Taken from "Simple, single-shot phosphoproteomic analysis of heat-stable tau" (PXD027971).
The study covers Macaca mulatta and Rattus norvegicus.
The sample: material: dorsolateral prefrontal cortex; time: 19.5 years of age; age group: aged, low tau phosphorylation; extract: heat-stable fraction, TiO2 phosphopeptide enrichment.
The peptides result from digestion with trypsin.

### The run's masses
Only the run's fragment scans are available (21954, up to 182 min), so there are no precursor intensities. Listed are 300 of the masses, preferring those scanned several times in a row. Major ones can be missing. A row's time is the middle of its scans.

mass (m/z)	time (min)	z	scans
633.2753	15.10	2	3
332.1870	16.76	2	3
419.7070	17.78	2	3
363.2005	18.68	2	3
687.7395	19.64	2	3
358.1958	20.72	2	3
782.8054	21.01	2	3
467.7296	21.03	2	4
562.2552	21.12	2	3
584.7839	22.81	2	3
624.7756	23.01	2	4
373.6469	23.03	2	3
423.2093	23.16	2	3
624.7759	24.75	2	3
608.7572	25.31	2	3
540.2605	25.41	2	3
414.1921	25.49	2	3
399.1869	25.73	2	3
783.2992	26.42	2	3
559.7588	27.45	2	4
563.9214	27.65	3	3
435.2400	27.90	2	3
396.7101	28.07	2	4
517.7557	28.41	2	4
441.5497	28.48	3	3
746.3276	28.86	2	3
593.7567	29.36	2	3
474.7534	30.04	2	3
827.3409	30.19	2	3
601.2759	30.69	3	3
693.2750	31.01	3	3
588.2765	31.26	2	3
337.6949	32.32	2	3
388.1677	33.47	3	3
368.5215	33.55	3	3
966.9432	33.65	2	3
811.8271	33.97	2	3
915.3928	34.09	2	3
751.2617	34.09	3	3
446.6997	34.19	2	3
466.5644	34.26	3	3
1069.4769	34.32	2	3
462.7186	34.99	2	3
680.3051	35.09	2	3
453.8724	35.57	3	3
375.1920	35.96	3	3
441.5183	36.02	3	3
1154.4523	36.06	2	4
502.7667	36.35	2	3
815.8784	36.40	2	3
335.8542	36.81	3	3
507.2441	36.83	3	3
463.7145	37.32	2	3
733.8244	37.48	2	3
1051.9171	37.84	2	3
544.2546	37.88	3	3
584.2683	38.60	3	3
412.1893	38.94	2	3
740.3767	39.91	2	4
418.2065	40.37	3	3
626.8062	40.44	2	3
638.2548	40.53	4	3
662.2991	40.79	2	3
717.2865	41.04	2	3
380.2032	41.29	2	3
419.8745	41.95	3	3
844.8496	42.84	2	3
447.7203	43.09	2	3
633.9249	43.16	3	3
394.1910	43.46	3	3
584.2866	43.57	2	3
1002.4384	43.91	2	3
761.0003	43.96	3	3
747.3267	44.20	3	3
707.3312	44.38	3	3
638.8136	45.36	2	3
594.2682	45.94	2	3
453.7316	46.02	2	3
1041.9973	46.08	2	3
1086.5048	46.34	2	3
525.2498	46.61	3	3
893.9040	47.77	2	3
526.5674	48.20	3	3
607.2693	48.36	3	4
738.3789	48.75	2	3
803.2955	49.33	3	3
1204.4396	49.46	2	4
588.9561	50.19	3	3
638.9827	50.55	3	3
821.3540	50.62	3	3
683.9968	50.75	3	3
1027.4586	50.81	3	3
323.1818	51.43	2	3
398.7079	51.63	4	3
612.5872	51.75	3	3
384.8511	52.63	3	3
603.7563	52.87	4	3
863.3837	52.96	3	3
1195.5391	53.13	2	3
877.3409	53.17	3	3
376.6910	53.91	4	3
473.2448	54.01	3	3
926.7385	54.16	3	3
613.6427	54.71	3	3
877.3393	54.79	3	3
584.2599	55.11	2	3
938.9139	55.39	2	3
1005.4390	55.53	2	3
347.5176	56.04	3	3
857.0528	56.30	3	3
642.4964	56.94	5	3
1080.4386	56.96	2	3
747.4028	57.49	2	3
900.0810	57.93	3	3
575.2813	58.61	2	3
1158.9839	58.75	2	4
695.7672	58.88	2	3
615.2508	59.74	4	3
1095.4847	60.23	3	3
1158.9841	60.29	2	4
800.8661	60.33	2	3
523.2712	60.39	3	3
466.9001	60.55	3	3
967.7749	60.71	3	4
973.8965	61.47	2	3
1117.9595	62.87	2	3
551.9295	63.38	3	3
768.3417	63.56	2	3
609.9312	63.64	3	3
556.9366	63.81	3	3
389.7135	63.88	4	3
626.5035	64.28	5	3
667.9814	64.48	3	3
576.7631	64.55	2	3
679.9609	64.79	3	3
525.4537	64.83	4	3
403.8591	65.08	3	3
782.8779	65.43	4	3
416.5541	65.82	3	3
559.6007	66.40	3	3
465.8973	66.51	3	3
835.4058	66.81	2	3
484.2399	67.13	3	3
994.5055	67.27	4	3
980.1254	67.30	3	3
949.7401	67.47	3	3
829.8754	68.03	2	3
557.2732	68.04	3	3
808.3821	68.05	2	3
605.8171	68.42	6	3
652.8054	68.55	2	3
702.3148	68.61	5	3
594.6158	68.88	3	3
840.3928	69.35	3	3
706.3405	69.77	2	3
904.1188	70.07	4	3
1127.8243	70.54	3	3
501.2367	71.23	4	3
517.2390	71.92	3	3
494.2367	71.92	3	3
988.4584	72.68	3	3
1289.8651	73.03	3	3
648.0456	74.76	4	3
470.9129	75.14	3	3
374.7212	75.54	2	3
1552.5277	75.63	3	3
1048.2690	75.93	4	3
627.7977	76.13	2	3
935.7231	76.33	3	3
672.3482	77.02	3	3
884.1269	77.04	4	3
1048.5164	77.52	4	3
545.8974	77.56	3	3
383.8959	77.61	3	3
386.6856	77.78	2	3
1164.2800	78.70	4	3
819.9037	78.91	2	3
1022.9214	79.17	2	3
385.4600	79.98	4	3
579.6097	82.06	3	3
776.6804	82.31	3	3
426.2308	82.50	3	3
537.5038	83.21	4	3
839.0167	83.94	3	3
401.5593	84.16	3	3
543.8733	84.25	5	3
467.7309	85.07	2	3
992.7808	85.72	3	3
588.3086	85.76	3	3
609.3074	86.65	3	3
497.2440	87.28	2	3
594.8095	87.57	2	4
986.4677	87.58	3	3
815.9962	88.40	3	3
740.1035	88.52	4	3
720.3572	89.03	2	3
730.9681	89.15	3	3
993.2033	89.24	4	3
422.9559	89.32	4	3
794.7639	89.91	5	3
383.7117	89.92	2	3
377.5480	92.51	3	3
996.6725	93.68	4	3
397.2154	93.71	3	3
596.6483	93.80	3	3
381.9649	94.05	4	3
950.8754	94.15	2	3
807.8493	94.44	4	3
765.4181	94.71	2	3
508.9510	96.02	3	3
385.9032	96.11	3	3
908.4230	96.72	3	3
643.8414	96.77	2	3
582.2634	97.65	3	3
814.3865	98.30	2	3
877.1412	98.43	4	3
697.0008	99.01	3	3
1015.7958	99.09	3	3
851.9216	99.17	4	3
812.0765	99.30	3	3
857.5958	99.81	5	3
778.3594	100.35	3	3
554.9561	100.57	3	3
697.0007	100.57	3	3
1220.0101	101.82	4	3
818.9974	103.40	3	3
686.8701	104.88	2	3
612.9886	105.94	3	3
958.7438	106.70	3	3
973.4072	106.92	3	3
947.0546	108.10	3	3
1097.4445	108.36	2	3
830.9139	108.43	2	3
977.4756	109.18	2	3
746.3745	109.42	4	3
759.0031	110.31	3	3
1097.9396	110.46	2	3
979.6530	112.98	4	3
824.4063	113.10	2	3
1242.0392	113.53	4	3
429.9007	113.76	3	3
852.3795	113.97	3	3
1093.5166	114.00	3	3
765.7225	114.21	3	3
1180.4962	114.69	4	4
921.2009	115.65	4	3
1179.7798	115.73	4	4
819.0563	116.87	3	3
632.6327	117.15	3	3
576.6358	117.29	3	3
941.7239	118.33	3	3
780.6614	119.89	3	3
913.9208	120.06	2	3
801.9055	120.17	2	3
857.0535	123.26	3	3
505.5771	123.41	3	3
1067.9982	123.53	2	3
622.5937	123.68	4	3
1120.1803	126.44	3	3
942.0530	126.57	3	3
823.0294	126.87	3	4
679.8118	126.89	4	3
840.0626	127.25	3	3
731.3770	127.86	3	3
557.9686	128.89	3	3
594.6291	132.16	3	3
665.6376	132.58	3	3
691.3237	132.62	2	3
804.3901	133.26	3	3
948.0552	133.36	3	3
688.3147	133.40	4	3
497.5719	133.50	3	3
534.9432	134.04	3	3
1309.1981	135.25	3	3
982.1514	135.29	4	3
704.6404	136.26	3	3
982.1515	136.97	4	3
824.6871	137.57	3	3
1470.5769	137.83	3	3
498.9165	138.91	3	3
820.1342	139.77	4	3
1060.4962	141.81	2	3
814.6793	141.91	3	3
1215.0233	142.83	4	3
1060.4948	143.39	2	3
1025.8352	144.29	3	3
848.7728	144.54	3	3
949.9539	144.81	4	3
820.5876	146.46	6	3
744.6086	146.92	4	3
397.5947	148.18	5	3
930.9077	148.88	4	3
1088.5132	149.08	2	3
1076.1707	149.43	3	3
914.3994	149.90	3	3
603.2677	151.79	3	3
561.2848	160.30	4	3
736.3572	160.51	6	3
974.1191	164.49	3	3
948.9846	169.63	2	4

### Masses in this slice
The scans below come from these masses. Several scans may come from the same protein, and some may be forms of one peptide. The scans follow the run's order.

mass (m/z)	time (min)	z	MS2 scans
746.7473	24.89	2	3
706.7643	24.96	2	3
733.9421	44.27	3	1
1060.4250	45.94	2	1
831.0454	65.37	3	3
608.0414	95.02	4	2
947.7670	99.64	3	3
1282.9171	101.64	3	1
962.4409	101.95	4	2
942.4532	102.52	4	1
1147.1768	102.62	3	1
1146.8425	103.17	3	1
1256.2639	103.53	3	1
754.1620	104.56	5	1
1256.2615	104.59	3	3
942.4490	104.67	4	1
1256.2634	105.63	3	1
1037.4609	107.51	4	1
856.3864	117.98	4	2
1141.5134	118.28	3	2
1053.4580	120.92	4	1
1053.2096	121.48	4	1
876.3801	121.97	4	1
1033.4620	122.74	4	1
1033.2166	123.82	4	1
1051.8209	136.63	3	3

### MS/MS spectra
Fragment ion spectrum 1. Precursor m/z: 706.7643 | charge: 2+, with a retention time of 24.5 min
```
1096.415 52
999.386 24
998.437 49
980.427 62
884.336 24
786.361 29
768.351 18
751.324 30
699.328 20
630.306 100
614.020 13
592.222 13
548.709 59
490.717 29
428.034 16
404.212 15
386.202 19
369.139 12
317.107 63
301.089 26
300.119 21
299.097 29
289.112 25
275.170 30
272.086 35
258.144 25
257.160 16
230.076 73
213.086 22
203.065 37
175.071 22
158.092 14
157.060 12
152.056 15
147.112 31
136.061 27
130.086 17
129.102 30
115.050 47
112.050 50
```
Annotation: 147.112: y1 | 275.170: y2 | 404.212: y3 | 630.306: y5 | 884.336: y7 | 1096.415: y9 | 548.709: y9++ | 592.222: y10++ | 115.050: b2 | 230.076: b3 | 317.107: b4 | 129.102: y1-H2O | 130.086: y1-NH3 | 257.160: y2-H2O | 258.144: y2-NH3 | 386.202: y3-H2O | 699.328: y6-H3PO4 | 786.361: y7-H3PO4 | 998.437: y9-H3PO4 | 299.097: b4-H2O | 289.112: a4 | 175.071: int. DS-CO | 203.065: int. DS | 213.086: int. PD | 300.119: int. DSP
Top hit: GGDSPDSS(+79.97)PEEQK (fairly high, 95%) / GGDSPDS(+79.97)SPEEQK (very low, 5%)
The fragments leave the site open.

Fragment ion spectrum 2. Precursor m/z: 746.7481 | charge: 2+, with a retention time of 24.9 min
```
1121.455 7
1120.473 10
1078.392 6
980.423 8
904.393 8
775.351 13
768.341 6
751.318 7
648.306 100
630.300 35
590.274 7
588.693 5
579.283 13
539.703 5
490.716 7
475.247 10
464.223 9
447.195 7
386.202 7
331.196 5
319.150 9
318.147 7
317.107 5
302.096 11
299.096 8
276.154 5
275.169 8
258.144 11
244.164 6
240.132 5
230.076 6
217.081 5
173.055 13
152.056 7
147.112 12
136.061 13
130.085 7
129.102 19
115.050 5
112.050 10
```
Relative to scan 1, the neutral mass is about 79.97 Da heavier. Shared peaks include that scan's b2, b3, b4, y1, y2 and y5. Moved by the same mass, divided by the ion's charge: that scan's y9++ to 588.693.
Annotation: 147.112: y1 | 275.169: y2 | 630.300: y5 | 588.693: y9++ | 115.050: b2 | 230.076: b3 | 317.107: b4 | 129.102: y1-H2O | 130.085: y1-NH3 | 258.144: y2-NH3 | 386.202: y3-H2O | 1078.392: y9-H3PO4 | 539.703: y9-H3PO4++ | 299.096: b4-H2O
Top hit: GGDSPDS(+79.97)S(+79.97)PEEQK (high, 99%)

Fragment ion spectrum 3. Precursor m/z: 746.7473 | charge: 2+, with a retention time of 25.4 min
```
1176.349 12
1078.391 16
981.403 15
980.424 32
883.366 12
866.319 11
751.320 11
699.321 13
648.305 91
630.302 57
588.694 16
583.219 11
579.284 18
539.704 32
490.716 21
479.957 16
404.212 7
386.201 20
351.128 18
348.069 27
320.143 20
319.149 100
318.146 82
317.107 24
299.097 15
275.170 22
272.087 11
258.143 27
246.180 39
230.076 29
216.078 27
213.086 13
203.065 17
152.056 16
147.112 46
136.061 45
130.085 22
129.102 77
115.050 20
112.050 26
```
The same precursor as scan 2. The peaks in common include scan 2's b2, b3, b4, y1, y2, y5 and y9++.
Annotation: 147.112: y1 | 275.170: y2 | 404.212: y3 | 630.302: y5 | 588.694: y9++ | 115.050: b2 | 230.076: b3 | 317.107: b4 | 129.102: y1-H2O | 130.085: y1-NH3 | 258.143: y2-NH3 | 386.201: y3-H2O | 699.321: y6-H3PO4 | 866.319: y7-H3PO4 | 539.704: y9-H3PO4++ | 583.219: y10-H3PO4++ | 299.097: b4-H2O
Top hit: GGDSPDS(+79.97)S(+79.97)PEEQK (high, 99%)

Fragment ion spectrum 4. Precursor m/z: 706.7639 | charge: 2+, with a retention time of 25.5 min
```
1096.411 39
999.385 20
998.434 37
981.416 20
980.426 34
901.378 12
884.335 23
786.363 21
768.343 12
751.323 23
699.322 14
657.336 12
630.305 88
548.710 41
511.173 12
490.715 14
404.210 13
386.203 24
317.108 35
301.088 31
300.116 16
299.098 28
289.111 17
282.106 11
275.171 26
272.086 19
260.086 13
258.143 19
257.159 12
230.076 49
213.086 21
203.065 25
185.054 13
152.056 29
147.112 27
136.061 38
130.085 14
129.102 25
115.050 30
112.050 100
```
Same precursor as scan 1. The peaks in common include that scan's b4, y1, y2, y3, y5, y7, y9 and y9++.
Annotation: 147.112: y1 | 275.171: y2 | 404.210: y3 | 630.305: y5 | 884.335: y7 | 1096.411: y9 | 548.710: y9++ | 115.050: b2 | 230.076: b3 | 317.108: b4 | 129.102: y1-H2O | 130.085: y1-NH3 | 257.159: y2-H2O | 258.143: y2-NH3 | 386.203: y3-H2O | 699.322: y6-H3PO4 | 786.363: y7-H3PO4 | 901.378: y8-H3PO4 | 998.434: y9-H3PO4 | 299.098: b4-H2O | 511.173: b6-H2O | 289.111: a4 | 185.054: int. DS-H2O | 203.065: int. DS | 213.086: int. PD | 260.086: int. GDS | 282.106: int. DSP-H2O | 300.116: int. DSP
Top hit: GGDSPDSS(+79.97)PEEQK (fairly high, 90%) / GGDSPDS(+79.97)SPEEQK (very low, 5%)
The fragments leave the site open.

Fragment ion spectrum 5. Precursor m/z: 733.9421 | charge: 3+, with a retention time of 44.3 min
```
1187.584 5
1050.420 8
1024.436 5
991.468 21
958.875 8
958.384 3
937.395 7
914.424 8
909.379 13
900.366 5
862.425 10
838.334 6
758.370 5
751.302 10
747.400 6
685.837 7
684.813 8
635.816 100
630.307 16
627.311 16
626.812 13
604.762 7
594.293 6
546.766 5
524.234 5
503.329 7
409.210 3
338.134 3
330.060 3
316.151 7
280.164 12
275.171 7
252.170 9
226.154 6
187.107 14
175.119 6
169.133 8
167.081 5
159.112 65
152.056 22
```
Annotation: 275.171: y2 | 630.307: y5 | 187.107: b2 | 937.395: b9 | 1024.436: b10 | 159.112: a2
Top hit: SVYSDRGGDSPDS(+79.97)S(+79.97)PEEQK (low, 40%) / SVYSDRGGDS(+79.97)PDSS(+79.97)PEEQK (very low, 35%) / SVYSDRGGDS(+79.97)PDS(+79.97)SPEEQK (very low, 10%)
The fragments leave the site open.

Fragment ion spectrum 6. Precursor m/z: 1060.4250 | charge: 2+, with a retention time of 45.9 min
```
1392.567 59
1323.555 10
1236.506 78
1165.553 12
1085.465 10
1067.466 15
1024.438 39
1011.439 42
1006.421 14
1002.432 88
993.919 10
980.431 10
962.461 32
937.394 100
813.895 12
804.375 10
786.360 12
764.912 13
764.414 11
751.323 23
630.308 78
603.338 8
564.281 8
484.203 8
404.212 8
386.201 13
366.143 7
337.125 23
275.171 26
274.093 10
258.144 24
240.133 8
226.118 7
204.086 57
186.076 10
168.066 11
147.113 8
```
Against scan 2, the neutral mass is about 627.35 Da heavier. Recurring here: that scan's y1, y2 and y5.
Annotation: 147.113: y1 | 275.171: y2 | 404.212: y3 | 630.308: y5 | 937.394: b9 | 1024.438: b10 | 1236.506: b12 | 1323.555: b13 | 258.144: y2-NH3 | 386.201: y3-H2O | 786.360: y7-H3PO4 | 1085.465: y10-H3PO4 | 804.375: b8-H2O | 1006.421: b10-H2O | 1392.567: b14-H3PO4 | 1011.439: p-H3PO4++ | 484.203: int. PEEQ
Top hit: SVYSDRGGDSPDSS(+79.97)PEEQK (fairly high, 90%)

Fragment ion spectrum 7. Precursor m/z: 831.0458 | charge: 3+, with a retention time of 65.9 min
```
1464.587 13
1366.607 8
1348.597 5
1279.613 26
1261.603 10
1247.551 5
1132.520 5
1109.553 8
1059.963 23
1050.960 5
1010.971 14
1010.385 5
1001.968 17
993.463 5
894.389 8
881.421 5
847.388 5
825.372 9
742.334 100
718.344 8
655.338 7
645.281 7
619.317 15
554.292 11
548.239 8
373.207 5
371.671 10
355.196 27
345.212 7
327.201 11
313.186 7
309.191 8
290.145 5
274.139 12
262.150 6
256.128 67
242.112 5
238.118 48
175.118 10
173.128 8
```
Annotation: 175.118: y1 | 290.145: y2 | 645.281: y5 | 742.334: y6 | 371.671: y6++ | 1010.385: y8 | 1464.587: y12 | 1059.963: y19++ | 274.139: b3 | 373.207: b4 | 1366.607: y12-H3PO4 | 1010.971: y19-H3PO4++ | 1050.960: y19-H2O++ | 256.128: b3-H2O | 355.196: b4-H2O | 554.292: b12-NH3++ | 345.212: a4 | 825.372: p-NH3+++ | 242.112: int. PGS | 309.191: int. KTP-H2O | 313.186: int. PSK | 327.201: int. KTP
Top hit: ATTVPGSPSKTPEEVST(+79.97)PPEEDR (medium, 75%) / ATTVPGSPSKTPEEVS(+79.97)TPPEEDR (very low, 15%)
The fragments leave the site open.

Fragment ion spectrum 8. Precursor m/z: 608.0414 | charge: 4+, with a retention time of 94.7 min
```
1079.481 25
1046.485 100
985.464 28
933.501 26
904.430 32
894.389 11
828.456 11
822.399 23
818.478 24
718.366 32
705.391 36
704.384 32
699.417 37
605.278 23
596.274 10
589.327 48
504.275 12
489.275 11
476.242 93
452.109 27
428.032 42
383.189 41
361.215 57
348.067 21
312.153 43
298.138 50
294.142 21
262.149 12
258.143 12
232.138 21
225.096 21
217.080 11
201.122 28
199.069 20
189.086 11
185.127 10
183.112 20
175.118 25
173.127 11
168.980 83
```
Annotation: 175.118: y1 | 262.149: y2 | 361.215: y3 | 476.242: y4 | 589.327: y5 | 718.366: y6 | 904.430: y8 | 894.389: y16++ | 217.080: b2 | 199.069: b2-H2O | 312.153: b3-H2O | 383.189: b4-H2O | 189.086: a2
Top hit: ESLALQGSHEKDTEGEELDVSR (fairly high, 90%)

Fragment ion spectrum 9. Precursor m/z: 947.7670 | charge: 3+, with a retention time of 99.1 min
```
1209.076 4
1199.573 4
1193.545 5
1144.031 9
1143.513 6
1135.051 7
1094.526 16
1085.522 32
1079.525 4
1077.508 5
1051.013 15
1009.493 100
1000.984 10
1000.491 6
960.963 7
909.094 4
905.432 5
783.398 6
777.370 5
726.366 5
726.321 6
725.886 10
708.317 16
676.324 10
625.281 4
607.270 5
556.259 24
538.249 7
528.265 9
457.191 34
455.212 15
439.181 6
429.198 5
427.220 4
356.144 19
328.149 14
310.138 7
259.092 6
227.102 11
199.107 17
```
Annotation: 676.324: y6 | 777.370: y7 | 905.432: y8 | 725.886: y12++ | 783.398: y13++ | 960.963: y16++ | 1009.493: y17++ | 1143.513: y19++ | 199.107: b2 | 328.149: b3 | 457.191: b4 | 556.259: b5 | 1000.984: y17-NH3++ | 1051.013: y18-H3PO4++ | 1094.526: y19-H3PO4++ | 310.138: b3-H2O | 439.181: b4-H2O | 538.249: b5-H2O | 625.281: b6-H2O | 726.321: b7-H3PO4 | 429.198: a4 | 528.265: a5 | 227.102: int. PE | 259.092: int. EE | 356.144: int. PEE | 455.212: int. PEEV
Top hit: TPEEVST(+79.97)PPEEDRLYLQTPTSSER (high, 98%)

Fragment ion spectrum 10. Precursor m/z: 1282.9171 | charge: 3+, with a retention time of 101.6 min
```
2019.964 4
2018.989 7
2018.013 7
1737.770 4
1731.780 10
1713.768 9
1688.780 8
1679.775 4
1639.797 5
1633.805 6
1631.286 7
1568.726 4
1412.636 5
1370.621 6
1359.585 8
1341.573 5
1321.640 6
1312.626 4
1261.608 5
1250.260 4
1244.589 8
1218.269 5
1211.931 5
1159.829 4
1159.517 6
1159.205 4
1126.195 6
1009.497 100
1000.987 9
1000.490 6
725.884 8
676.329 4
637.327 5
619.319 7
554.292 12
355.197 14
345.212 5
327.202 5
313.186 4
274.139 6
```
Annotation: 676.329: y6 | 725.884: y12++ | 2018.013: y17 | 1009.497: y17++ | 1370.621: y23++ | 1737.770: y30++ | 274.139: b3 | 1000.490: y9-H2O | 1000.987: y17-NH3++ | 1321.640: y23-H3PO4++ | 1412.636: y24-NH3++ | 1568.726: y27-NH3++ | 1688.780: y30-H3PO4++ | 355.197: b4-H2O | 1731.780: b17-H3PO4 | 1679.775: b31-H3PO4++ | 1250.260: p-H3PO4+++ | 313.186: int. PSK | 327.202: int. KTP
Top hit: ATTVPGS(+79.97)PSKTPEEVST(+79.97)PPEEDRLYLQTPTSSER (very low, 30%) / ATTVPGSPSKT(+79.97)PEEVST(+79.97)PPEEDRLYLQTPTSSER (very low, 15%) / ATTVPGSPS(+79.97)KTPEEVST(+79.97)PPEEDRLYLQTPTSSER (very low, 5%) / ATTVPGS(+79.97)PSKTPEEVS(+79.97)TPPEEDRLYLQTPTSSER (very low, 5%) / another sequence or form (low, 45%)
The fragments leave the site open.

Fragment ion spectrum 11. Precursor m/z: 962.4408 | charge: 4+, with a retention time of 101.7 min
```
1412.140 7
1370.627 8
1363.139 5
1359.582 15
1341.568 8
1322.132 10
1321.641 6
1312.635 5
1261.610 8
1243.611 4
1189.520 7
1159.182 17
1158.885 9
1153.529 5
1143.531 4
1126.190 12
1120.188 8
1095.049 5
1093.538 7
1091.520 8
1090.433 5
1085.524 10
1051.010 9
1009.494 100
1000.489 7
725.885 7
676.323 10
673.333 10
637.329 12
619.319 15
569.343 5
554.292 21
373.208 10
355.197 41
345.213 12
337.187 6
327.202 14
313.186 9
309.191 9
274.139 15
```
Annotation: 676.323: y6 | 725.885: y12++ | 1009.494: y17++ | 673.333: y17+++ | 1370.627: y23++ | 274.139: b3 | 373.208: b4 | 1051.010: y18-H3PO4++ | 1321.641: y23-H3PO4++ | 1412.140: y24-H3PO4++ | 355.197: b4-H2O | 345.213: a4 | 313.186: int. PSK | 554.292: int. PGSPSK | 1322.132: y23-H3PO4++ M+1
Top hit: ATTVPGSPSKT(+79.97)PEEVST(+79.97)PPEEDRLYLQTPTSSER (low, 45%) / ATTVPGS(+79.97)PSKTPEEVST(+79.97)PPEEDRLYLQTPTSSER (very low, 25%) / ATTVPGSPS(+79.97)KTPEEVST(+79.97)PPEEDRLYLQTPTSSER (very low, 5%) / another sequence or form (very low, 25%)
The fragments leave the site open.

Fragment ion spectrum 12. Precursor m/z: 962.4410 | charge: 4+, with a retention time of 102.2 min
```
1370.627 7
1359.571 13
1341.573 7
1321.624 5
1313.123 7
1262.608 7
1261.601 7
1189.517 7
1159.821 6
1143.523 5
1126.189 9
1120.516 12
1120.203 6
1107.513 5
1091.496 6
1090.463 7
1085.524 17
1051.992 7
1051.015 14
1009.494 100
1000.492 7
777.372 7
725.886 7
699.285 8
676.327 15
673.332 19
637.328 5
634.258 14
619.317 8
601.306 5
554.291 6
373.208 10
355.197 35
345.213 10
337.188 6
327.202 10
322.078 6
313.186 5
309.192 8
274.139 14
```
Relative to scan 9, this peptide measures about 1005.46 Da heavier. Recurring here: scan 9's y6, y7, y12++, y17++ and y19++.
Annotation: 676.327: y6 | 777.372: y7 | 725.886: y12++ | 1009.494: y17++ | 673.332: y17+++ | 1143.523: y19++ | 1370.627: y23++ | 274.139: b3 | 373.208: b4 | 1107.513: b11 | 1051.015: y18-H3PO4++ | 1091.496: y18-NH3++ | 1321.624: y23-H3PO4++ | 355.197: b4-H2O | 345.213: a4 | 309.192: int. KTP-H2O | 313.186: int. PSK | 322.078: int. PGS(+79.97) | 327.202: int. KTP | 634.258: int. PGS(+79.97)PSK
Top hit: ATTVPGS(+79.97)PSKTPEEVST(+79.97)PPEEDRLYLQTPTSSER (low, 60%) / ATTVPGSPS(+79.97)KTPEEVST(+79.97)PPEEDRLYLQTPTSSER (very low, 15%) / ATTVPGSPSKT(+79.97)PEEVST(+79.97)PPEEDRLYLQTPTSSER (very low, 10%) / another sequence or form (very low, 15%)
The fragments leave the site open.

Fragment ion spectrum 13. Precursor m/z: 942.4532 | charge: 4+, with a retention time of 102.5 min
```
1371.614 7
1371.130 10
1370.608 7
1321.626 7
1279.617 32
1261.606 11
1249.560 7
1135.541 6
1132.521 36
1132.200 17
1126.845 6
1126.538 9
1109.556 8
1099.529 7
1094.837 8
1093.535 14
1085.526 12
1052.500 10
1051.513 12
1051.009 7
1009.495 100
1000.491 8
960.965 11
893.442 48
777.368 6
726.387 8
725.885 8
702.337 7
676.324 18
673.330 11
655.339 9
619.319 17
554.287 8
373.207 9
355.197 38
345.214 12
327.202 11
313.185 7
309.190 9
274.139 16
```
Compared with scan 9, the neutral mass is about 925.50 Da heavier. Recurring here: that scan's y6, y7, y12++, y16++ and y17++.
Annotation: 676.324: y6 | 777.368: y7 | 725.885: y12++ | 960.965: y16++ | 1009.495: y17++ | 673.330: y17+++ | 1370.608: y23++ | 1132.200: y30+++ | 274.139: b3 | 373.207: b4 | 1051.009: y18-H3PO4++ | 1321.626: y23-H3PO4++ | 355.197: b4-H2O | 554.287: b12-NH3++ | 1052.500: b21-H3PO4++ | 345.214: a4 | 309.190: int. KTP-H2O | 313.185: int. PSK | 327.202: int. KTP | 726.387: y12++ M+1 | 1051.513: y18-H3PO4++ M+1
Top hit: ATTVPGSPSKTPEEVST(+79.97)PPEEDRLYLQTPTSSER (medium, 80%) / ATTVPGSPSKTPEEVS(+79.97)TPPEEDRLYLQTPTSSER (very low, 5%) / another sequence or form (very low, 15%)
The fragments leave the site open.

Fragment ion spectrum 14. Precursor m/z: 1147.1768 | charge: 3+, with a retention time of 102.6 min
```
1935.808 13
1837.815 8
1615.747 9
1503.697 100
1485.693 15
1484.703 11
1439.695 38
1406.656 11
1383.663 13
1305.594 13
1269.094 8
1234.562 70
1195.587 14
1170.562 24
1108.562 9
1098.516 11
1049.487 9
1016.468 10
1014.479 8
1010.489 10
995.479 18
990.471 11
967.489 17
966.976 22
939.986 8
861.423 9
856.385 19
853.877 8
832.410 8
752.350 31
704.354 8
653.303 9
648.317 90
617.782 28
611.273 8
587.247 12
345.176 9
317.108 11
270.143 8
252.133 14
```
Annotation: 648.317: y6 | 861.423: y8 | 990.471: y9 | 1234.562: y11 | 617.782: y11++ | 1305.594: y12 | 653.303: y12++ | 1503.697: y14 | 752.350: y14++ | 317.108: b4 | 1935.808: b18 | 345.176: y3-H2O | 1170.562: y11-CH4SO | 1439.695: y14-CH4SO | 1485.693: y14-H2O | 252.133: int. PTA-H2O | 270.143: int. PTA | 587.247: int. PM(+15.99)ENV
Top hit: GGDSPDSS(+79.97)PEEQKSVIEIPTAPM(+15.99)ENVPSTESK via the M+1 peak (low, 55%) / GGDSPDSSPEEQKS(+79.97)VIEIPTAPM(+15.99)ENVPSTESK via the M+1 peak (very low, 15%) / GGDSPDS(+79.97)SPEEQKSVIEIPTAPM(+15.99)ENVPSTESK via the M+1 peak (very low, 15%) / another sequence or form (very low, 15%)
The fragments leave the site open.

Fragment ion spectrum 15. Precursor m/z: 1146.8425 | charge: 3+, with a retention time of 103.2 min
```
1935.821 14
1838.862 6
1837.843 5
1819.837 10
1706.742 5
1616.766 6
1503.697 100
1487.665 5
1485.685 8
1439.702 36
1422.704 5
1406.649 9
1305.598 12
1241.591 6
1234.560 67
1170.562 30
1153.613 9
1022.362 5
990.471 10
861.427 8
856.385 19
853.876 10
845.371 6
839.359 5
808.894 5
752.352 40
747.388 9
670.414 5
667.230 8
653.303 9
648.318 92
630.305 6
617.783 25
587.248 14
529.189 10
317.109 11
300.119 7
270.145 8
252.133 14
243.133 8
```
Annotation: 648.318: y6 | 747.388: y7 | 861.427: y8 | 990.471: y9 | 1234.560: y11 | 617.783: y11++ | 1305.598: y12 | 653.303: y12++ | 1406.649: y13 | 1503.697: y14 | 752.352: y14++ | 808.894: y15++ | 317.109: b4 | 529.189: b6 | 1935.821: b18 | 630.305: y6-H2O | 1170.562: y11-CH4SO | 1241.591: y12-CH4SO | 1439.702: y14-CH4SO | 1485.685: y14-H2O | 1837.843: b18-H3PO4 | 243.133: int. IE | 252.133: int. PTA-H2O | 270.145: int. PTA | 300.119: int. DSP | 587.248: int. PM(+15.99)ENV | 1838.862: b18-H3PO4 M+1
Top hit: GGDSPDSS(+79.97)PEEQKSVIEIPTAPM(+15.99)ENVPSTESK (low, 60%) / GGDSPDSSPEEQKS(+79.97)VIEIPTAPM(+15.99)ENVPSTESK (very low, 15%) / GGDSPDS(+79.97)SPEEQKSVIEIPTAPM(+15.99)ENVPSTESK (very low, 15%)
The fragments leave the site open.

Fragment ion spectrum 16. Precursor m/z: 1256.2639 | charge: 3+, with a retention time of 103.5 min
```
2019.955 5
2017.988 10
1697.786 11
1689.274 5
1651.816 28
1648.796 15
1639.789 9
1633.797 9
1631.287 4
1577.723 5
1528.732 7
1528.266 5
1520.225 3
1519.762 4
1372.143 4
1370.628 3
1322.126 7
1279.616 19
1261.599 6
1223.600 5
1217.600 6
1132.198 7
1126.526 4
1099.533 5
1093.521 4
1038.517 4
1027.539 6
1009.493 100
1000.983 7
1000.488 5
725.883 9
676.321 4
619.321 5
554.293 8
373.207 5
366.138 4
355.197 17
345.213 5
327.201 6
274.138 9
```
Compared with scan 9, this peptide measures about 925.49 Da heavier. Shared peaks include scan 9's y6, y12++ and y17++.
Annotation: 676.321: y6 | 725.883: y12++ | 2017.988: y17 | 1009.493: y17++ | 1370.628: y23++ | 1697.786: y30++ | 274.138: b3 | 373.207: b4 | 1027.539: b11 | 1000.983: y17-NH3++ | 1372.143: y24-H3PO4++ | 1528.266: y27-H3PO4++ | 1648.796: y30-H3PO4++ | 1689.274: y30-NH3++ | 355.197: b4-H2O | 554.293: b12-NH3++ | 1651.816: b17-H3PO4 | 1639.789: b31-H3PO4++ | 345.213: a4 | 1223.600: p-H3PO4+++ | 327.201: int. KTP
Top hit: ATTVPGSPSKTPEEVST(+79.97)PPEEDRLYLQTPTSSER (medium, 75%) / ATTVPGSPSKTPEEVS(+79.97)TPPEEDRLYLQTPTSSER (very low, 10%)
The fragments leave the site open.

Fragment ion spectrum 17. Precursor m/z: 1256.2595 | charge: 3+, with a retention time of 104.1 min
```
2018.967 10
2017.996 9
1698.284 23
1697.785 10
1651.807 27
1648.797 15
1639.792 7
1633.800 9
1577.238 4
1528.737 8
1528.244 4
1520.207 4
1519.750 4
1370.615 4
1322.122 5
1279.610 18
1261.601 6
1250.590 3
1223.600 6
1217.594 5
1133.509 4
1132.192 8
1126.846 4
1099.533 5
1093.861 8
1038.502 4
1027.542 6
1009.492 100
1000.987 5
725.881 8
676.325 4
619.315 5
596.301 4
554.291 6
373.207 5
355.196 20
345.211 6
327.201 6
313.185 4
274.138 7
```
Relative to scan 9, this peptide measures about 925.48 Da heavier. Recurring here: scan 9's y6, y12++ and y17++.
Annotation: 676.325: y6 | 725.881: y12++ | 2017.996: y17 | 1009.492: y17++ | 1370.615: y23++ | 1577.238: y27++ | 1697.785: y30++ | 274.138: b3 | 373.207: b4 | 1027.542: b11 | 1000.987: y17-NH3++ | 1520.207: y26-NH3++ | 1528.244: y27-H3PO4++ | 1648.797: y30-H3PO4++ | 355.196: b4-H2O | 596.301: b7-H2O | 554.291: b12-NH3++ | 1651.807: b17-H3PO4 | 1639.792: b31-H3PO4++ | 345.211: a4 | 1223.600: p-H3PO4+++ | 1250.590: p-NH3+++ | 313.185: int. PSK | 327.201: int. KTP | 1528.737: y27-H3PO4++ M+1 | 1698.284: y30++ M+1
Top hit: ATTVPGSPSKTPEEVST(+79.97)PPEEDRLYLQTPTSSER (medium, 75%) / ATTVPGSPSKTPEEVS(+79.97)TPPEEDRLYLQTPTSSER (very low, 10%) / another sequence or form (very low, 15%)
The fragments leave the site open.

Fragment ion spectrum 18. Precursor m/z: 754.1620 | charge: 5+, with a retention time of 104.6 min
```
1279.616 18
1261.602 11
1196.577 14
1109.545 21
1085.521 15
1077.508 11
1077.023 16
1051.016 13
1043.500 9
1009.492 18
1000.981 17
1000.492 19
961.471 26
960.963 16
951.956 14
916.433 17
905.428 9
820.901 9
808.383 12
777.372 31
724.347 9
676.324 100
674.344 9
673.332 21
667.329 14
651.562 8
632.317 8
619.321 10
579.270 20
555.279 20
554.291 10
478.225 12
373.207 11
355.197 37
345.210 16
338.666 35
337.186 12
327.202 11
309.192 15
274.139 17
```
Annotation: 478.225: y4 | 579.270: y5 | 676.324: y6 | 338.666: y6++ | 777.372: y7 | 905.428: y8 | 960.963: y16++ | 1009.492: y17++ | 673.332: y17+++ | 274.139: b3 | 373.207: b4 | 951.956: y16-H2O++ | 1000.981: y17-NH3++ | 1051.016: y18-H3PO4++ | 355.197: b4-H2O | 554.291: b12-NH3++ | 345.210: a4 | 309.192: int. KTP-H2O | 327.202: int. KTP | 961.471: y16++ M+1
Top hit: ATTVPGSPSKTPEEVST(+79.97)PPEEDRLYLQTPTSSER (low, 40%) / ATTVPGS(+79.97)PSKTPEEVSTPPEEDRLYLQTPTSSER (very low, 25%) / ATTVPGSPSKT(+79.97)PEEVSTPPEEDRLYLQTPTSSER (very low, 15%) / ATTVPGSPS(+79.97)KTPEEVSTPPEEDRLYLQTPTSSER (very low, 5%) / another sequence or form (very low, 15%)
The fragments leave the site open.

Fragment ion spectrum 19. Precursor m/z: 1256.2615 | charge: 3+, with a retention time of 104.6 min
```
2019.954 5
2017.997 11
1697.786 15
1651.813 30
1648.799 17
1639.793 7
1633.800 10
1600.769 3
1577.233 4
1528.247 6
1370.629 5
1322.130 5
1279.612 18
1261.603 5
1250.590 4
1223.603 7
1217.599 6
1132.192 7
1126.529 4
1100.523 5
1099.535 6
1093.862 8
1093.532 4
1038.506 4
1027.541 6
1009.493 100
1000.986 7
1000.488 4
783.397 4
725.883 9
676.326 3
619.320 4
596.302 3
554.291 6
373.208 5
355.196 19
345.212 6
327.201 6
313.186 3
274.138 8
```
Against scan 9, this peptide measures about 925.48 Da heavier. The peaks in common include scan 9's y6, y12++, y13++ and y17++.
Annotation: 676.326: y6 | 725.883: y12++ | 783.397: y13++ | 2017.997: y17 | 1009.493: y17++ | 1370.629: y23++ | 1577.233: y27++ | 1697.786: y30++ | 274.138: b3 | 373.208: b4 | 1027.541: b11 | 1000.986: y17-NH3++ | 1528.247: y27-H3PO4++ | 1648.799: y30-H3PO4++ | 355.196: b4-H2O | 596.302: b7-H2O | 554.291: b12-NH3++ | 1651.813: b17-H3PO4 | 1639.793: b31-H3PO4++ | 345.212: a4 | 1223.603: p-H3PO4+++ | 1250.590: p-NH3+++ | 313.186: int. PSK | 327.201: int. KTP
Top hit: ATTVPGSPSKTPEEVST(+79.97)PPEEDRLYLQTPTSSER (medium, 75%) / ATTVPGSPSKTPEEVS(+79.97)TPPEEDRLYLQTPTSSER (very low, 10%)
The fragments leave the site open.

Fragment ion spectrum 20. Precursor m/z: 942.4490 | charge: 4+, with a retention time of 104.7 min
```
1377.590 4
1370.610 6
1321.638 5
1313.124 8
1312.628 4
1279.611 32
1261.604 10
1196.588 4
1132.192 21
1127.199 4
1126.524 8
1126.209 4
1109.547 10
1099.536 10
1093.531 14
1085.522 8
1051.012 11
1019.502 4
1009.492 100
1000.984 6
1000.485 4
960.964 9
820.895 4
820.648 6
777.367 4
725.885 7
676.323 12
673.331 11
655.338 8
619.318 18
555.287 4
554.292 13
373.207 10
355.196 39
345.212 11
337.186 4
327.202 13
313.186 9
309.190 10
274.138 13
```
Against scan 9, this peptide measures about 925.49 Da heavier. Shared peaks include scan 9's y6, y7, y12++, y16++ and y17++.
Annotation: 676.323: y6 | 777.367: y7 | 725.885: y12++ | 960.964: y16++ | 1009.492: y17++ | 673.331: y17+++ | 1370.610: y23++ | 1132.192: y30+++ | 274.138: b3 | 373.207: b4 | 1000.485: y17-H2O++ | 1000.984: y17-NH3++ | 1051.012: y18-H3PO4++ | 1321.638: y23-H3PO4++ | 355.196: b4-H2O | 554.292: b12-NH3++ | 345.212: a4 | 309.190: int. KTP-H2O | 313.186: int. PSK | 327.202: int. KTP
Top hit: ATTVPGSPSKTPEEVST(+79.97)PPEEDRLYLQTPTSSER (medium, 80%) / ATTVPGSPSKTPEEVS(+79.97)TPPEEDRLYLQTPTSSER (very low, 5%) / another sequence or form (very low, 15%)
The fragments leave the site open.

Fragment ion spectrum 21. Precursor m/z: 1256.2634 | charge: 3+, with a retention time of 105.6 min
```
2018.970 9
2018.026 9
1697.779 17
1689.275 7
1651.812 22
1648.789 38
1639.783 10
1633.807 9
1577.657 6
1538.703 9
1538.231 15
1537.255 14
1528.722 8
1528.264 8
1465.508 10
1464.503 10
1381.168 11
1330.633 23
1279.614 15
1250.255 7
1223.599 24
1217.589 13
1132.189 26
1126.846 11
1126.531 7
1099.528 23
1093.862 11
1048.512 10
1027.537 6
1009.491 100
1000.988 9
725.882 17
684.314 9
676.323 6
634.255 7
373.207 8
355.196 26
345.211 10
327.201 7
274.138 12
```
Against scan 9, the neutral mass is about 925.49 Da heavier. Recurring here: that scan's y6, y12++ and y17++.
Annotation: 676.323: y6 | 725.882: y12++ | 1009.491: y17++ | 1217.589: y21++ | 1330.633: y23++ | 1381.168: y24++ | 1537.255: y27++ | 1697.779: y30++ | 274.138: b3 | 373.207: b4 | 1000.988: y17-NH3++ | 1528.722: y27-NH3++ | 1648.789: y30-H3PO4++ | 1689.275: y30-NH3++ | 355.196: b4-H2O | 1651.812: b17-H3PO4 | 1639.783: b31-H3PO4++ | 345.211: a4 | 1223.599: p-H3PO4+++ | 1250.255: p-H2O+++ | 327.201: int. KTP | 634.255: int. PGS(+79.97)PSK
Top hit: ATTVPGS(+79.97)PSKTPEEVSTPPEEDRLYLQTPTSSER (fairly high, 85%) / ATTVPGSPS(+79.97)KTPEEVSTPPEEDRLYLQTPTSSER (very low, 5%)
The fragments leave the site open.

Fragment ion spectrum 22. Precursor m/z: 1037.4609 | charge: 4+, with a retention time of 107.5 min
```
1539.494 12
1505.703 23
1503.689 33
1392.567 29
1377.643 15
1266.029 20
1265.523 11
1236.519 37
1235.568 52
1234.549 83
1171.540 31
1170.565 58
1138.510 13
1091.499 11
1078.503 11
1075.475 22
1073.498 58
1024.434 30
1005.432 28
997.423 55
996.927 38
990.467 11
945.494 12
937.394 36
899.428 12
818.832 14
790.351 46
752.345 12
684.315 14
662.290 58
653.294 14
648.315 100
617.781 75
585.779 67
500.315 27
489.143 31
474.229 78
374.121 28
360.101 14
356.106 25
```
Annotation: 648.315: y6 | 990.467: y9 | 1234.549: y11 | 617.781: y11++ | 653.294: y12++ | 1503.689: y14 | 752.345: y14++ | 937.394: b9 | 1024.434: b10 | 1265.523: b23++ | 1073.498: y10-CH4SO | 585.779: y11-CH4SO++ | 1392.567: b14-H3PO4 | 1266.029: b23++ M+1
Top hit: SVYSDRGGDSPDSS(+79.97)PEEQKSVIEIPTAPM(+15.99)ENVPSTESK via the M+1 peak (low, 45%) / SVYSDRGGDSPDSSPEEQKS(+79.97)VIEIPTAPM(+15.99)ENVPSTESK via the M+1 peak (very low, 30%) / SVYSDRGGDSPDS(+79.97)SPEEQKSVIEIPTAPM(+15.99)ENVPSTESK via the M+1 peak (very low, 5%) / another sequence or form (very low, 20%)
The fragments leave the site open.

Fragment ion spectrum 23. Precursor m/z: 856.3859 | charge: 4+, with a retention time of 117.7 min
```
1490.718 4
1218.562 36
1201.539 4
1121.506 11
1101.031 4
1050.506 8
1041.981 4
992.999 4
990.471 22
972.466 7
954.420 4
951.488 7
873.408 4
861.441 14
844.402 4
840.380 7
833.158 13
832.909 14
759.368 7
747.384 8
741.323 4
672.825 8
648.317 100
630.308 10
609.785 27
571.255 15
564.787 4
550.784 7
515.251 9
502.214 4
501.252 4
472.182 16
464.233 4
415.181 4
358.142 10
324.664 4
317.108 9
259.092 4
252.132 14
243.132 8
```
Annotation: 464.233: y4 | 648.317: y6 | 324.664: y6++ | 747.384: y7 | 990.471: y9 | 1121.506: y10 | 1218.562: y11 | 609.785: y11++ | 317.108: b4 | 630.308: y6-H2O | 844.402: y8-NH3 | 972.466: y9-H2O | 1201.539: y11-NH3 | 243.132: int. IE | 259.092: int. EE | 358.142: int. PME | 415.181: int. PSTE | 472.182: int. PMEN | 502.214: int. PSTES | 571.255: int. PMENV
Top hit: GGDSPDSS(+79.97)PEEQKSVIEIPTAPMENVPSTESK (low, 55%) / GGDSPDSSPEEQKS(+79.97)VIEIPTAPMENVPSTESK (very low, 15%) / GGDSPDS(+79.97)SPEEQKSVIEIPTAPMENVPSTESK (very low, 15%) / another sequence or form (very low, 15%)
The fragments leave the site open.

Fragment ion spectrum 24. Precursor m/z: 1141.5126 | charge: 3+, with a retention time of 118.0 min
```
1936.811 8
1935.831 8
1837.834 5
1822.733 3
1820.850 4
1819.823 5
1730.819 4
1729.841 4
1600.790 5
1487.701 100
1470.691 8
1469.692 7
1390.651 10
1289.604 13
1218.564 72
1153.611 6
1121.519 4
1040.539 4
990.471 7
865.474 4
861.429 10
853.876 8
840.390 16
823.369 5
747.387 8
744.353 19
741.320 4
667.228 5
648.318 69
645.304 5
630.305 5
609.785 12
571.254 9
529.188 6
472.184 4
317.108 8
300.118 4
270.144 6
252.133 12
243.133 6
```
Annotation: 648.318: y6 | 747.387: y7 | 861.429: y8 | 990.471: y9 | 1121.519: y10 | 1218.564: y11 | 609.785: y11++ | 1289.604: y12 | 645.304: y12++ | 1390.651: y13 | 1487.701: y14 | 744.353: y14++ | 1600.790: y15 | 1729.841: y16 | 317.108: b4 | 529.188: b6 | 1822.733: b17 | 1935.831: b18 | 630.305: y6-H2O | 1469.692: y14-H2O | 1837.834: b18-H3PO4 | 243.133: int. IE | 252.133: int. PTA-H2O | 270.144: int. PTA | 300.118: int. DSP | 472.184: int. PMEN | 571.254: int. PMENV | 1470.691: y14-H2O M+1
Top hit: GGDSPDSS(+79.97)PEEQKSVIEIPTAPMENVPSTESK (low, 60%) / GGDSPDSSPEEQKS(+79.97)VIEIPTAPMENVPSTESK (very low, 20%) / GGDSPDS(+79.97)SPEEQKSVIEIPTAPMENVPSTESK (very low, 10%)
The fragments leave the site open.

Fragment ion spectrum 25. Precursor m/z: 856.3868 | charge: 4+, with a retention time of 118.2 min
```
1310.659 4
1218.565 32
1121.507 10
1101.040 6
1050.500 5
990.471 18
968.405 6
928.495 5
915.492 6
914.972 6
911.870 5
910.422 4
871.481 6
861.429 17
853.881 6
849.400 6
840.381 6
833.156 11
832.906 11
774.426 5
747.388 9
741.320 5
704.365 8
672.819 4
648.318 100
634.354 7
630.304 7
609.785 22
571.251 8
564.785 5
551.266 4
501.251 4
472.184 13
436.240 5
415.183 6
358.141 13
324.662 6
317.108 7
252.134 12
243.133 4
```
Annotation: 551.266: y5 | 648.318: y6 | 324.662: y6++ | 747.388: y7 | 861.429: y8 | 990.471: y9 | 1121.507: y10 | 1218.565: y11 | 609.785: y11++ | 317.108: b4 | 911.870: b17++ | 968.405: b18++ | 630.304: y6-H2O | 243.133: int. IE | 358.141: int. PME | 415.183: int. PSTE | 472.184: int. PMEN | 571.251: int. PMENV
Top hit: GGDSPDSS(+79.97)PEEQKSVIEIPTAPMENVPSTESK (low, 55%) / GGDSPDS(+79.97)SPEEQKSVIEIPTAPMENVPSTESK (very low, 15%) / GGDSPDSSPEEQKS(+79.97)VIEIPTAPMENVPSTESK (very low, 10%) / GGDS(+79.97)PDSSPEEQKSVIEIPTAPMENVPSTESK (very low, 5%)
The fragments leave the site open.

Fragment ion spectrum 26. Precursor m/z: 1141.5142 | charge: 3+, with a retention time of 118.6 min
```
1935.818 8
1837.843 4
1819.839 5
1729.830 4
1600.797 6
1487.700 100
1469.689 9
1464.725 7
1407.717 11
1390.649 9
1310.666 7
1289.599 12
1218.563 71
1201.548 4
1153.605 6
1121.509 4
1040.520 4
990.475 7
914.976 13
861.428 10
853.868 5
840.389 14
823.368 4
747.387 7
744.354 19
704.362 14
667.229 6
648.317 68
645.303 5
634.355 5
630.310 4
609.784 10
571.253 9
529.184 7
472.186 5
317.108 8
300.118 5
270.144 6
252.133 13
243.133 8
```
Annotation: 648.317: y6 | 747.387: y7 | 861.428: y8 | 990.475: y9 | 1121.509: y10 | 1218.563: y11 | 609.784: y11++ | 1289.599: y12 | 645.303: y12++ | 1390.649: y13 | 1487.700: y14 | 744.354: y14++ | 1600.797: y15 | 1729.830: y16 | 317.108: b4 | 529.184: b6 | 1935.818: b18 | 630.310: y6-H2O | 1469.689: y14-H2O | 1837.843: b18-H3PO4 | 243.133: int. IE | 252.133: int. PTA-H2O | 270.144: int. PTA | 300.118: int. DSP | 472.186: int. PMEN | 571.253: int. PMENV
Top hit: GGDSPDSS(+79.97)PEEQKSVIEIPTAPMENVPSTESK (low, 60%) / GGDSPDSSPEEQKS(+79.97)VIEIPTAPMENVPSTESK (very low, 15%) / GGDSPDS(+79.97)SPEEQKSVIEIPTAPMENVPSTESK (very low, 15%)
The fragments leave the site open.

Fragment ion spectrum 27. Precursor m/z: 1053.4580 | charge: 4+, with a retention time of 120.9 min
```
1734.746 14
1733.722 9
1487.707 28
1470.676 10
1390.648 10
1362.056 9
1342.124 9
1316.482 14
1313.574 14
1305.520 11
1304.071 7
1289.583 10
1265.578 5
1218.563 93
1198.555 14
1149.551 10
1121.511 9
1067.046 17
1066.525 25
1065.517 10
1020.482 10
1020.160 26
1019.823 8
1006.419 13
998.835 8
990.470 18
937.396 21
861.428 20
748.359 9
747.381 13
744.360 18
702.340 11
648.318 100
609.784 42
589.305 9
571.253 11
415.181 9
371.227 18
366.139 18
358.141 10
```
Annotation: 648.318: y6 | 747.381: y7 | 861.428: y8 | 990.470: y9 | 1121.511: y10 | 1218.563: y11 | 609.784: y11++ | 1390.648: y13 | 1487.707: y14 | 744.360: y14++ | 937.396: b9 | 1316.482: b12 | 1305.520: b23++ | 1362.056: b24++ | 1470.676: y14-NH3 | 1006.419: b10-H3PO4 | 358.141: int. PME | 415.181: int. PSTE | 571.253: int. PMENV
Top hit: SVYSDRGGDS(+79.97)PDSS(+79.97)PEEQKSVIEIPTAPMENVPSTESK via the M+1 peak (low, 55%) / SVYSDRGGDS(+79.97)PDSSPEEQKS(+79.97)VIEIPTAPMENVPSTESK via the M+1 peak (very low, 15%) / SVYSDRGGDS(+79.97)PDS(+79.97)SPEEQKSVIEIPTAPMENVPSTESK via the M+1 peak (very low, 10%) / another sequence or form (very low, 20%)
The fragments leave the site open.

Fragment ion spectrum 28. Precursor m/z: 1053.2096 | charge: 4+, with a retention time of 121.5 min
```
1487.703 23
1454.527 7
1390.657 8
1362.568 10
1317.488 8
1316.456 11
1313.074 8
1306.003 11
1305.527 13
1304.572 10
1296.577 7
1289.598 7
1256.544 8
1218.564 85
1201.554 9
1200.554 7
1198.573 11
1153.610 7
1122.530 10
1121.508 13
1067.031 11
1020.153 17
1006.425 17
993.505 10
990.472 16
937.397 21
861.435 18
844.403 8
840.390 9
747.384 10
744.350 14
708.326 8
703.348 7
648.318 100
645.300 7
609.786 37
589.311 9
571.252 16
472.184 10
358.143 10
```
Annotation: 648.318: y6 | 747.384: y7 | 861.435: y8 | 990.472: y9 | 1121.508: y10 | 1218.564: y11 | 609.786: y11++ | 1289.598: y12 | 645.300: y12++ | 1390.657: y13 | 1487.703: y14 | 744.350: y14++ | 708.326: b6 | 937.397: b9 | 1316.456: b12 | 1305.527: b23++ | 844.403: y8-NH3 | 1200.554: y11-H2O | 1006.425: b10-H3PO4 | 1313.074: b24-H3PO4++ | 358.143: int. PME | 472.184: int. PMEN | 571.252: int. PMENV | 1201.554: y11-H2O M+1
Top hit: SVYSDRGGDS(+79.97)PDSS(+79.97)PEEQKSVIEIPTAPMENVPSTESK (low, 50%) / SVYSDRGGDS(+79.97)PDSSPEEQKS(+79.97)VIEIPTAPMENVPSTESK (very low, 15%) / SVYSDRGGDS(+79.97)PDS(+79.97)SPEEQKSVIEIPTAPMENVPSTESK (very low, 10%) / another sequence or form (very low, 25%)
The fragments leave the site open.

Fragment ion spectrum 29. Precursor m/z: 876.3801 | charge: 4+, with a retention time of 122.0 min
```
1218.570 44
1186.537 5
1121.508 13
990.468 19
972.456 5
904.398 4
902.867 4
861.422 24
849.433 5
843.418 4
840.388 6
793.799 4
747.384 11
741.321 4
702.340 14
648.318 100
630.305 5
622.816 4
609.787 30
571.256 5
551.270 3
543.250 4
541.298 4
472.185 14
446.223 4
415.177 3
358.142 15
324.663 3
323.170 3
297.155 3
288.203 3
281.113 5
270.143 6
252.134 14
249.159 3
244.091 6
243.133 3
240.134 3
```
Annotation: 551.270: y5 | 648.318: y6 | 324.663: y6++ | 747.384: y7 | 861.422: y8 | 990.468: y9 | 1121.508: y10 | 1218.570: y11 | 609.787: y11++ | 446.223: y4-H2O | 630.305: y6-H2O | 843.418: y8-H2O | 972.456: y9-H2O | 902.867: b17-H3PO4++ | 243.133: int. IE | 244.091: int. EN | 252.134: int. PTA-H2O | 270.143: int. PTA | 358.142: int. PME | 472.185: int. PMEN | 571.256: int. PMENV
Top hit: GGDS(+79.97)PDSS(+79.97)PEEQKSVIEIPTAPMENVPSTESK (low, 40%) / GGDS(+79.97)PDSSPEEQKS(+79.97)VIEIPTAPMENVPSTESK (very low, 15%) / GGDSPDSS(+79.97)PEEQKS(+79.97)VIEIPTAPMENVPSTESK (very low, 10%) / GGDS(+79.97)PDS(+79.97)SPEEQKSVIEIPTAPMENVPSTESK (very low, 10%) / another sequence or form (very low, 25%)
The fragments leave the site open.

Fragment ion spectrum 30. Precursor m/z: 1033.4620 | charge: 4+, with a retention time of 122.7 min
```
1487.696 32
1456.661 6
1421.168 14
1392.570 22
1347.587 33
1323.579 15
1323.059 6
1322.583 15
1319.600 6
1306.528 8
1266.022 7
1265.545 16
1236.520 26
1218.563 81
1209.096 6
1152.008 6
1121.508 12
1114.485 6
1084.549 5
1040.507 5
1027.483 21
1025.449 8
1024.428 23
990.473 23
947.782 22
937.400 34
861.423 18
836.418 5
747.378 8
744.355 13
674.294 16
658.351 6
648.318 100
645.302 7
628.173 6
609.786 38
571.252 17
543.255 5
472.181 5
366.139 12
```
Annotation: 648.318: y6 | 747.378: y7 | 861.423: y8 | 990.473: y9 | 1121.508: y10 | 1218.563: y11 | 609.786: y11++ | 645.302: y12++ | 1487.696: y14 | 744.355: y14++ | 937.400: b9 | 1024.428: b10 | 1236.520: b12 | 1265.545: b23++ | 1456.661: b27++ | 1306.528: b13-NH3 | 1392.570: b14-H3PO4 | 1152.008: b22-H3PO4++ | 571.252: int. PMENV
Top hit: SVYSDRGGDSPDSS(+79.97)PEEQKSVIEIPTAPMENVPSTESK via the M+1 peak (low, 60%) / SVYSDRGGDSPDS(+79.97)SPEEQKSVIEIPTAPMENVPSTESK via the M+1 peak (very low, 10%) / SVYSDRGGDSPDSSPEEQKS(+79.97)VIEIPTAPMENVPSTESK via the M+1 peak (very low, 10%) / SVYSDRGGDSPDS(+79.97)SPEEQ(+0.98)KSVIEIPTAPMENVPSTESK (very low, 5%)

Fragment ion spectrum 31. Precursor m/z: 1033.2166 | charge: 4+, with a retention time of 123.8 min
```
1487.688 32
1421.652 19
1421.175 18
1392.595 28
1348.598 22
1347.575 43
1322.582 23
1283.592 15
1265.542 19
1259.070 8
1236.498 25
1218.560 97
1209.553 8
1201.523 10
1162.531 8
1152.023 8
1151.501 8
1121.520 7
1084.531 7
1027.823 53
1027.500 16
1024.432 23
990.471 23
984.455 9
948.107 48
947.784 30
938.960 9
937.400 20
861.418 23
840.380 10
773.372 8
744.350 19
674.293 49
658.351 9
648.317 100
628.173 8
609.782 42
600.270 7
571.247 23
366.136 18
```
Relative to scan 6, this peptide measures about 2010.00 Da heavier. The peaks in common include scan 6's b9, b10 and b12.
Annotation: 648.317: y6 | 861.418: y8 | 990.471: y9 | 1121.520: y10 | 1218.560: y11 | 609.782: y11++ | 1487.688: y14 | 744.350: y14++ | 937.400: b9 | 1024.432: b10 | 1236.498: b12 | 1265.542: b23++ | 1201.523: y11-NH3 | 1152.023: b22-H3PO4++ | 571.247: int. PMENV
Top hit: SVYSDRGGDSPDSS(+79.97)PEEQKSVIEIPTAPMENVPSTESK (medium, 65%) / SVYSDRGGDSPDSSPEEQKS(+79.97)VIEIPTAPMENVPSTESK (very low, 15%) / SVYSDRGGDSPDS(+79.97)SPEEQKSVIEIPTAPMENVPSTESK (very low, 10%)
The fragments leave the site open.

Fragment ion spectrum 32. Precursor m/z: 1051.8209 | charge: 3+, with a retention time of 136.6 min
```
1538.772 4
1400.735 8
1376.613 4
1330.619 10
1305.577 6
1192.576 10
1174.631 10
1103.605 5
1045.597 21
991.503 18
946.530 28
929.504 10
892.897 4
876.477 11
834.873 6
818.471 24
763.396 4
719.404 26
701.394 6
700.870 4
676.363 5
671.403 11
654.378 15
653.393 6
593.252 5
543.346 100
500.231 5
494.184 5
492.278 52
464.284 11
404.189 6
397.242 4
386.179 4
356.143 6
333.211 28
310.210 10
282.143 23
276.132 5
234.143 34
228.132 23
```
Annotation: 234.143: y2 | 333.211: y3 | 543.346: y5 | 671.403: y6 | 818.471: y7 | 946.530: y8 | 1045.597: y9 | 1174.631: y10 | 1400.735: y12 | 700.870: y12++ | 228.132: b2 | 719.404: b7 | 1103.605: b11 | 653.393: y6-H2O | 654.378: y6-NH3 | 929.504: y8-NH3 | 701.394: b7-H2O | 276.132: int. QF | 282.143: int. PPS | 310.210: int. PIV | 356.143: int. PEE | 397.242: int. PIVS | 404.189: int. QFQ | 492.278: int. PPSPL | 500.231: int. PSSID
Top hit: VQPPSPLPSSIDS(+79.97)NSS(+79.97)PEEVQFQPIVSK (very low, 30%) / VQPPSPLPSSIDSNS(+79.97)S(+79.97)PEEVQFQPIVSK (very low, 30%) / VQPPSPLPSSIDS(+79.97)NS(+79.97)SPEEVQFQPIVSK (very low, 10%) / VQPPSPLPSS(+79.97)IDSNSS(+79.97)PEEVQFQPIVSK (very low, 5%) / another sequence or form (very low, 25%)
The fragments leave the site open.

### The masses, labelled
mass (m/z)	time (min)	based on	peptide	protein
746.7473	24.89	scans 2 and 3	GGDSPDS(+79.97)S(+79.97)PEEQK	Ankyrin-2 (G7MRU2)
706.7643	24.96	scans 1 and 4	GGDSPDSS(+79.97)PEEQK (site uncertain)	Ankyrin-2 (G7MRU2)
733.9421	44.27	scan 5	SVYSDRGGDSPDS(+79.97)S(+79.97)PEEQK (site uncertain)	Ankyrin-2 (G7MRU2)
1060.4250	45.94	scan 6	SVYSDRGGDSPDSS(+79.97)PEEQK	Ankyrin-2 (G7MRU2)
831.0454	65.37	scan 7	ATTVPGSPSKTPEEVST(+79.97)PPEEDR (site uncertain)	Ankyrin-2 (G7MRU2)
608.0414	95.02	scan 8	ESLALQGSHEKDTEGEELDVSR	Ankyrin-2 (G7MRU2)
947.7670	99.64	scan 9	TPEEVST(+79.97)PPEEDRLYLQTPTSSER	Ankyrin-2 (G7MRU2)
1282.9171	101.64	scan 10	ATTVPGS(+79.97)PSKTPEEVST(+79.97)PPEEDRLYLQTPTSSER (only a guess)	Ankyrin-2 (G7MRU2), if the peptide is right
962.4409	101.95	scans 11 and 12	ATTVPGS(+79.97)PSKTPEEVST(+79.97)PPEEDRLYLQTPTSSER (site uncertain)	Ankyrin-2 (G7MRU2)
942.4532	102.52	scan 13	ATTVPGSPSKTPEEVST(+79.97)PPEEDRLYLQTPTSSER (site uncertain)	Ankyrin-2 (G7MRU2)
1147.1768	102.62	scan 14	GGDSPDSS(+79.97)PEEQKSVIEIPTAPM(+15.99)ENVPSTESK via the M+1 peak (site uncertain)	Ankyrin-2 (G7MRU2)
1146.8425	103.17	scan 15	GGDSPDSS(+79.97)PEEQKSVIEIPTAPM(+15.99)ENVPSTESK (site uncertain)	Ankyrin-2 (G7MRU2)
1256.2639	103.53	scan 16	ATTVPGSPSKTPEEVST(+79.97)PPEEDRLYLQTPTSSER (site uncertain)	Ankyrin-2 (G7MRU2)
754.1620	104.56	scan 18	ATTVPGSPSKTPEEVST(+79.97)PPEEDRLYLQTPTSSER (site uncertain)	Ankyrin-2 (G7MRU2)
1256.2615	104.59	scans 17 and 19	ATTVPGSPSKTPEEVST(+79.97)PPEEDRLYLQTPTSSER (site uncertain)	Ankyrin-2 (G7MRU2)
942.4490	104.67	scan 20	ATTVPGSPSKTPEEVST(+79.97)PPEEDRLYLQTPTSSER (site uncertain)	Ankyrin-2 (G7MRU2)
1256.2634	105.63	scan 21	ATTVPGS(+79.97)PSKTPEEVSTPPEEDRLYLQTPTSSER (site uncertain)	Ankyrin-2 (G7MRU2)
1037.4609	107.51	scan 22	SVYSDRGGDSPDSS(+79.97)PEEQKSVIEIPTAPM(+15.99)ENVPSTESK via the M+1 peak (only a guess)	Ankyrin-2 (G7MRU2), if the peptide is right
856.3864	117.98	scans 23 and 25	GGDSPDSS(+79.97)PEEQKSVIEIPTAPMENVPSTESK (site uncertain)	Ankyrin-2 (G7MRU2)
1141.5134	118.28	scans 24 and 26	GGDSPDSS(+79.97)PEEQKSVIEIPTAPMENVPSTESK (site uncertain)	Ankyrin-2 (G7MRU2)
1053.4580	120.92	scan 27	SVYSDRGGDS(+79.97)PDSS(+79.97)PEEQKSVIEIPTAPMENVPSTESK via the M+1 peak (uncertain)	Ankyrin-2 (G7MRU2), if the peptide is right
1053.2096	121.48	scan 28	SVYSDRGGDS(+79.97)PDSS(+79.97)PEEQKSVIEIPTAPMENVPSTESK (uncertain)	Ankyrin-2 (G7MRU2), if the peptide is right
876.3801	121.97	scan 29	GGDS(+79.97)PDSS(+79.97)PEEQKSVIEIPTAPMENVPSTESK (only a guess)	Ankyrin-2 (G7MRU2), if the peptide is right
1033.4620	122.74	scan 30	SVYSDRGGDSPDSS(+79.97)PEEQKSVIEIPTAPMENVPSTESK via the M+1 peak (modification uncertain)	Ankyrin-2 (G7MRU2)
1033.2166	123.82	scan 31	SVYSDRGGDSPDSS(+79.97)PEEQKSVIEIPTAPMENVPSTESK (site uncertain)	Ankyrin-2 (G7MRU2)
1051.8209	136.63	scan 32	VQPPSPLPSSIDS(+79.97)NSS(+79.97)PEEVQFQPIVSK (only a guess)	Ankyrin-2 (G7MRU2), if the peptide is right

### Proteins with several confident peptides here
- Scans 1, 2, 3, 4, 5, 6, 7, 8, 9, 12, 13, 14, 15, 16, 17, 18, 19, 20, 21, 23, 24, 25, 26, 30 and 31: 8 peptides of Ankyrin-2 (EGK_16033, G7MRU2). These scans cover residues 2791-2812, 3245-3282 and 3768-3801 of its 3938 residues. Scans 10, 11, 22, 27, 28, 29 and 32 may belong here too.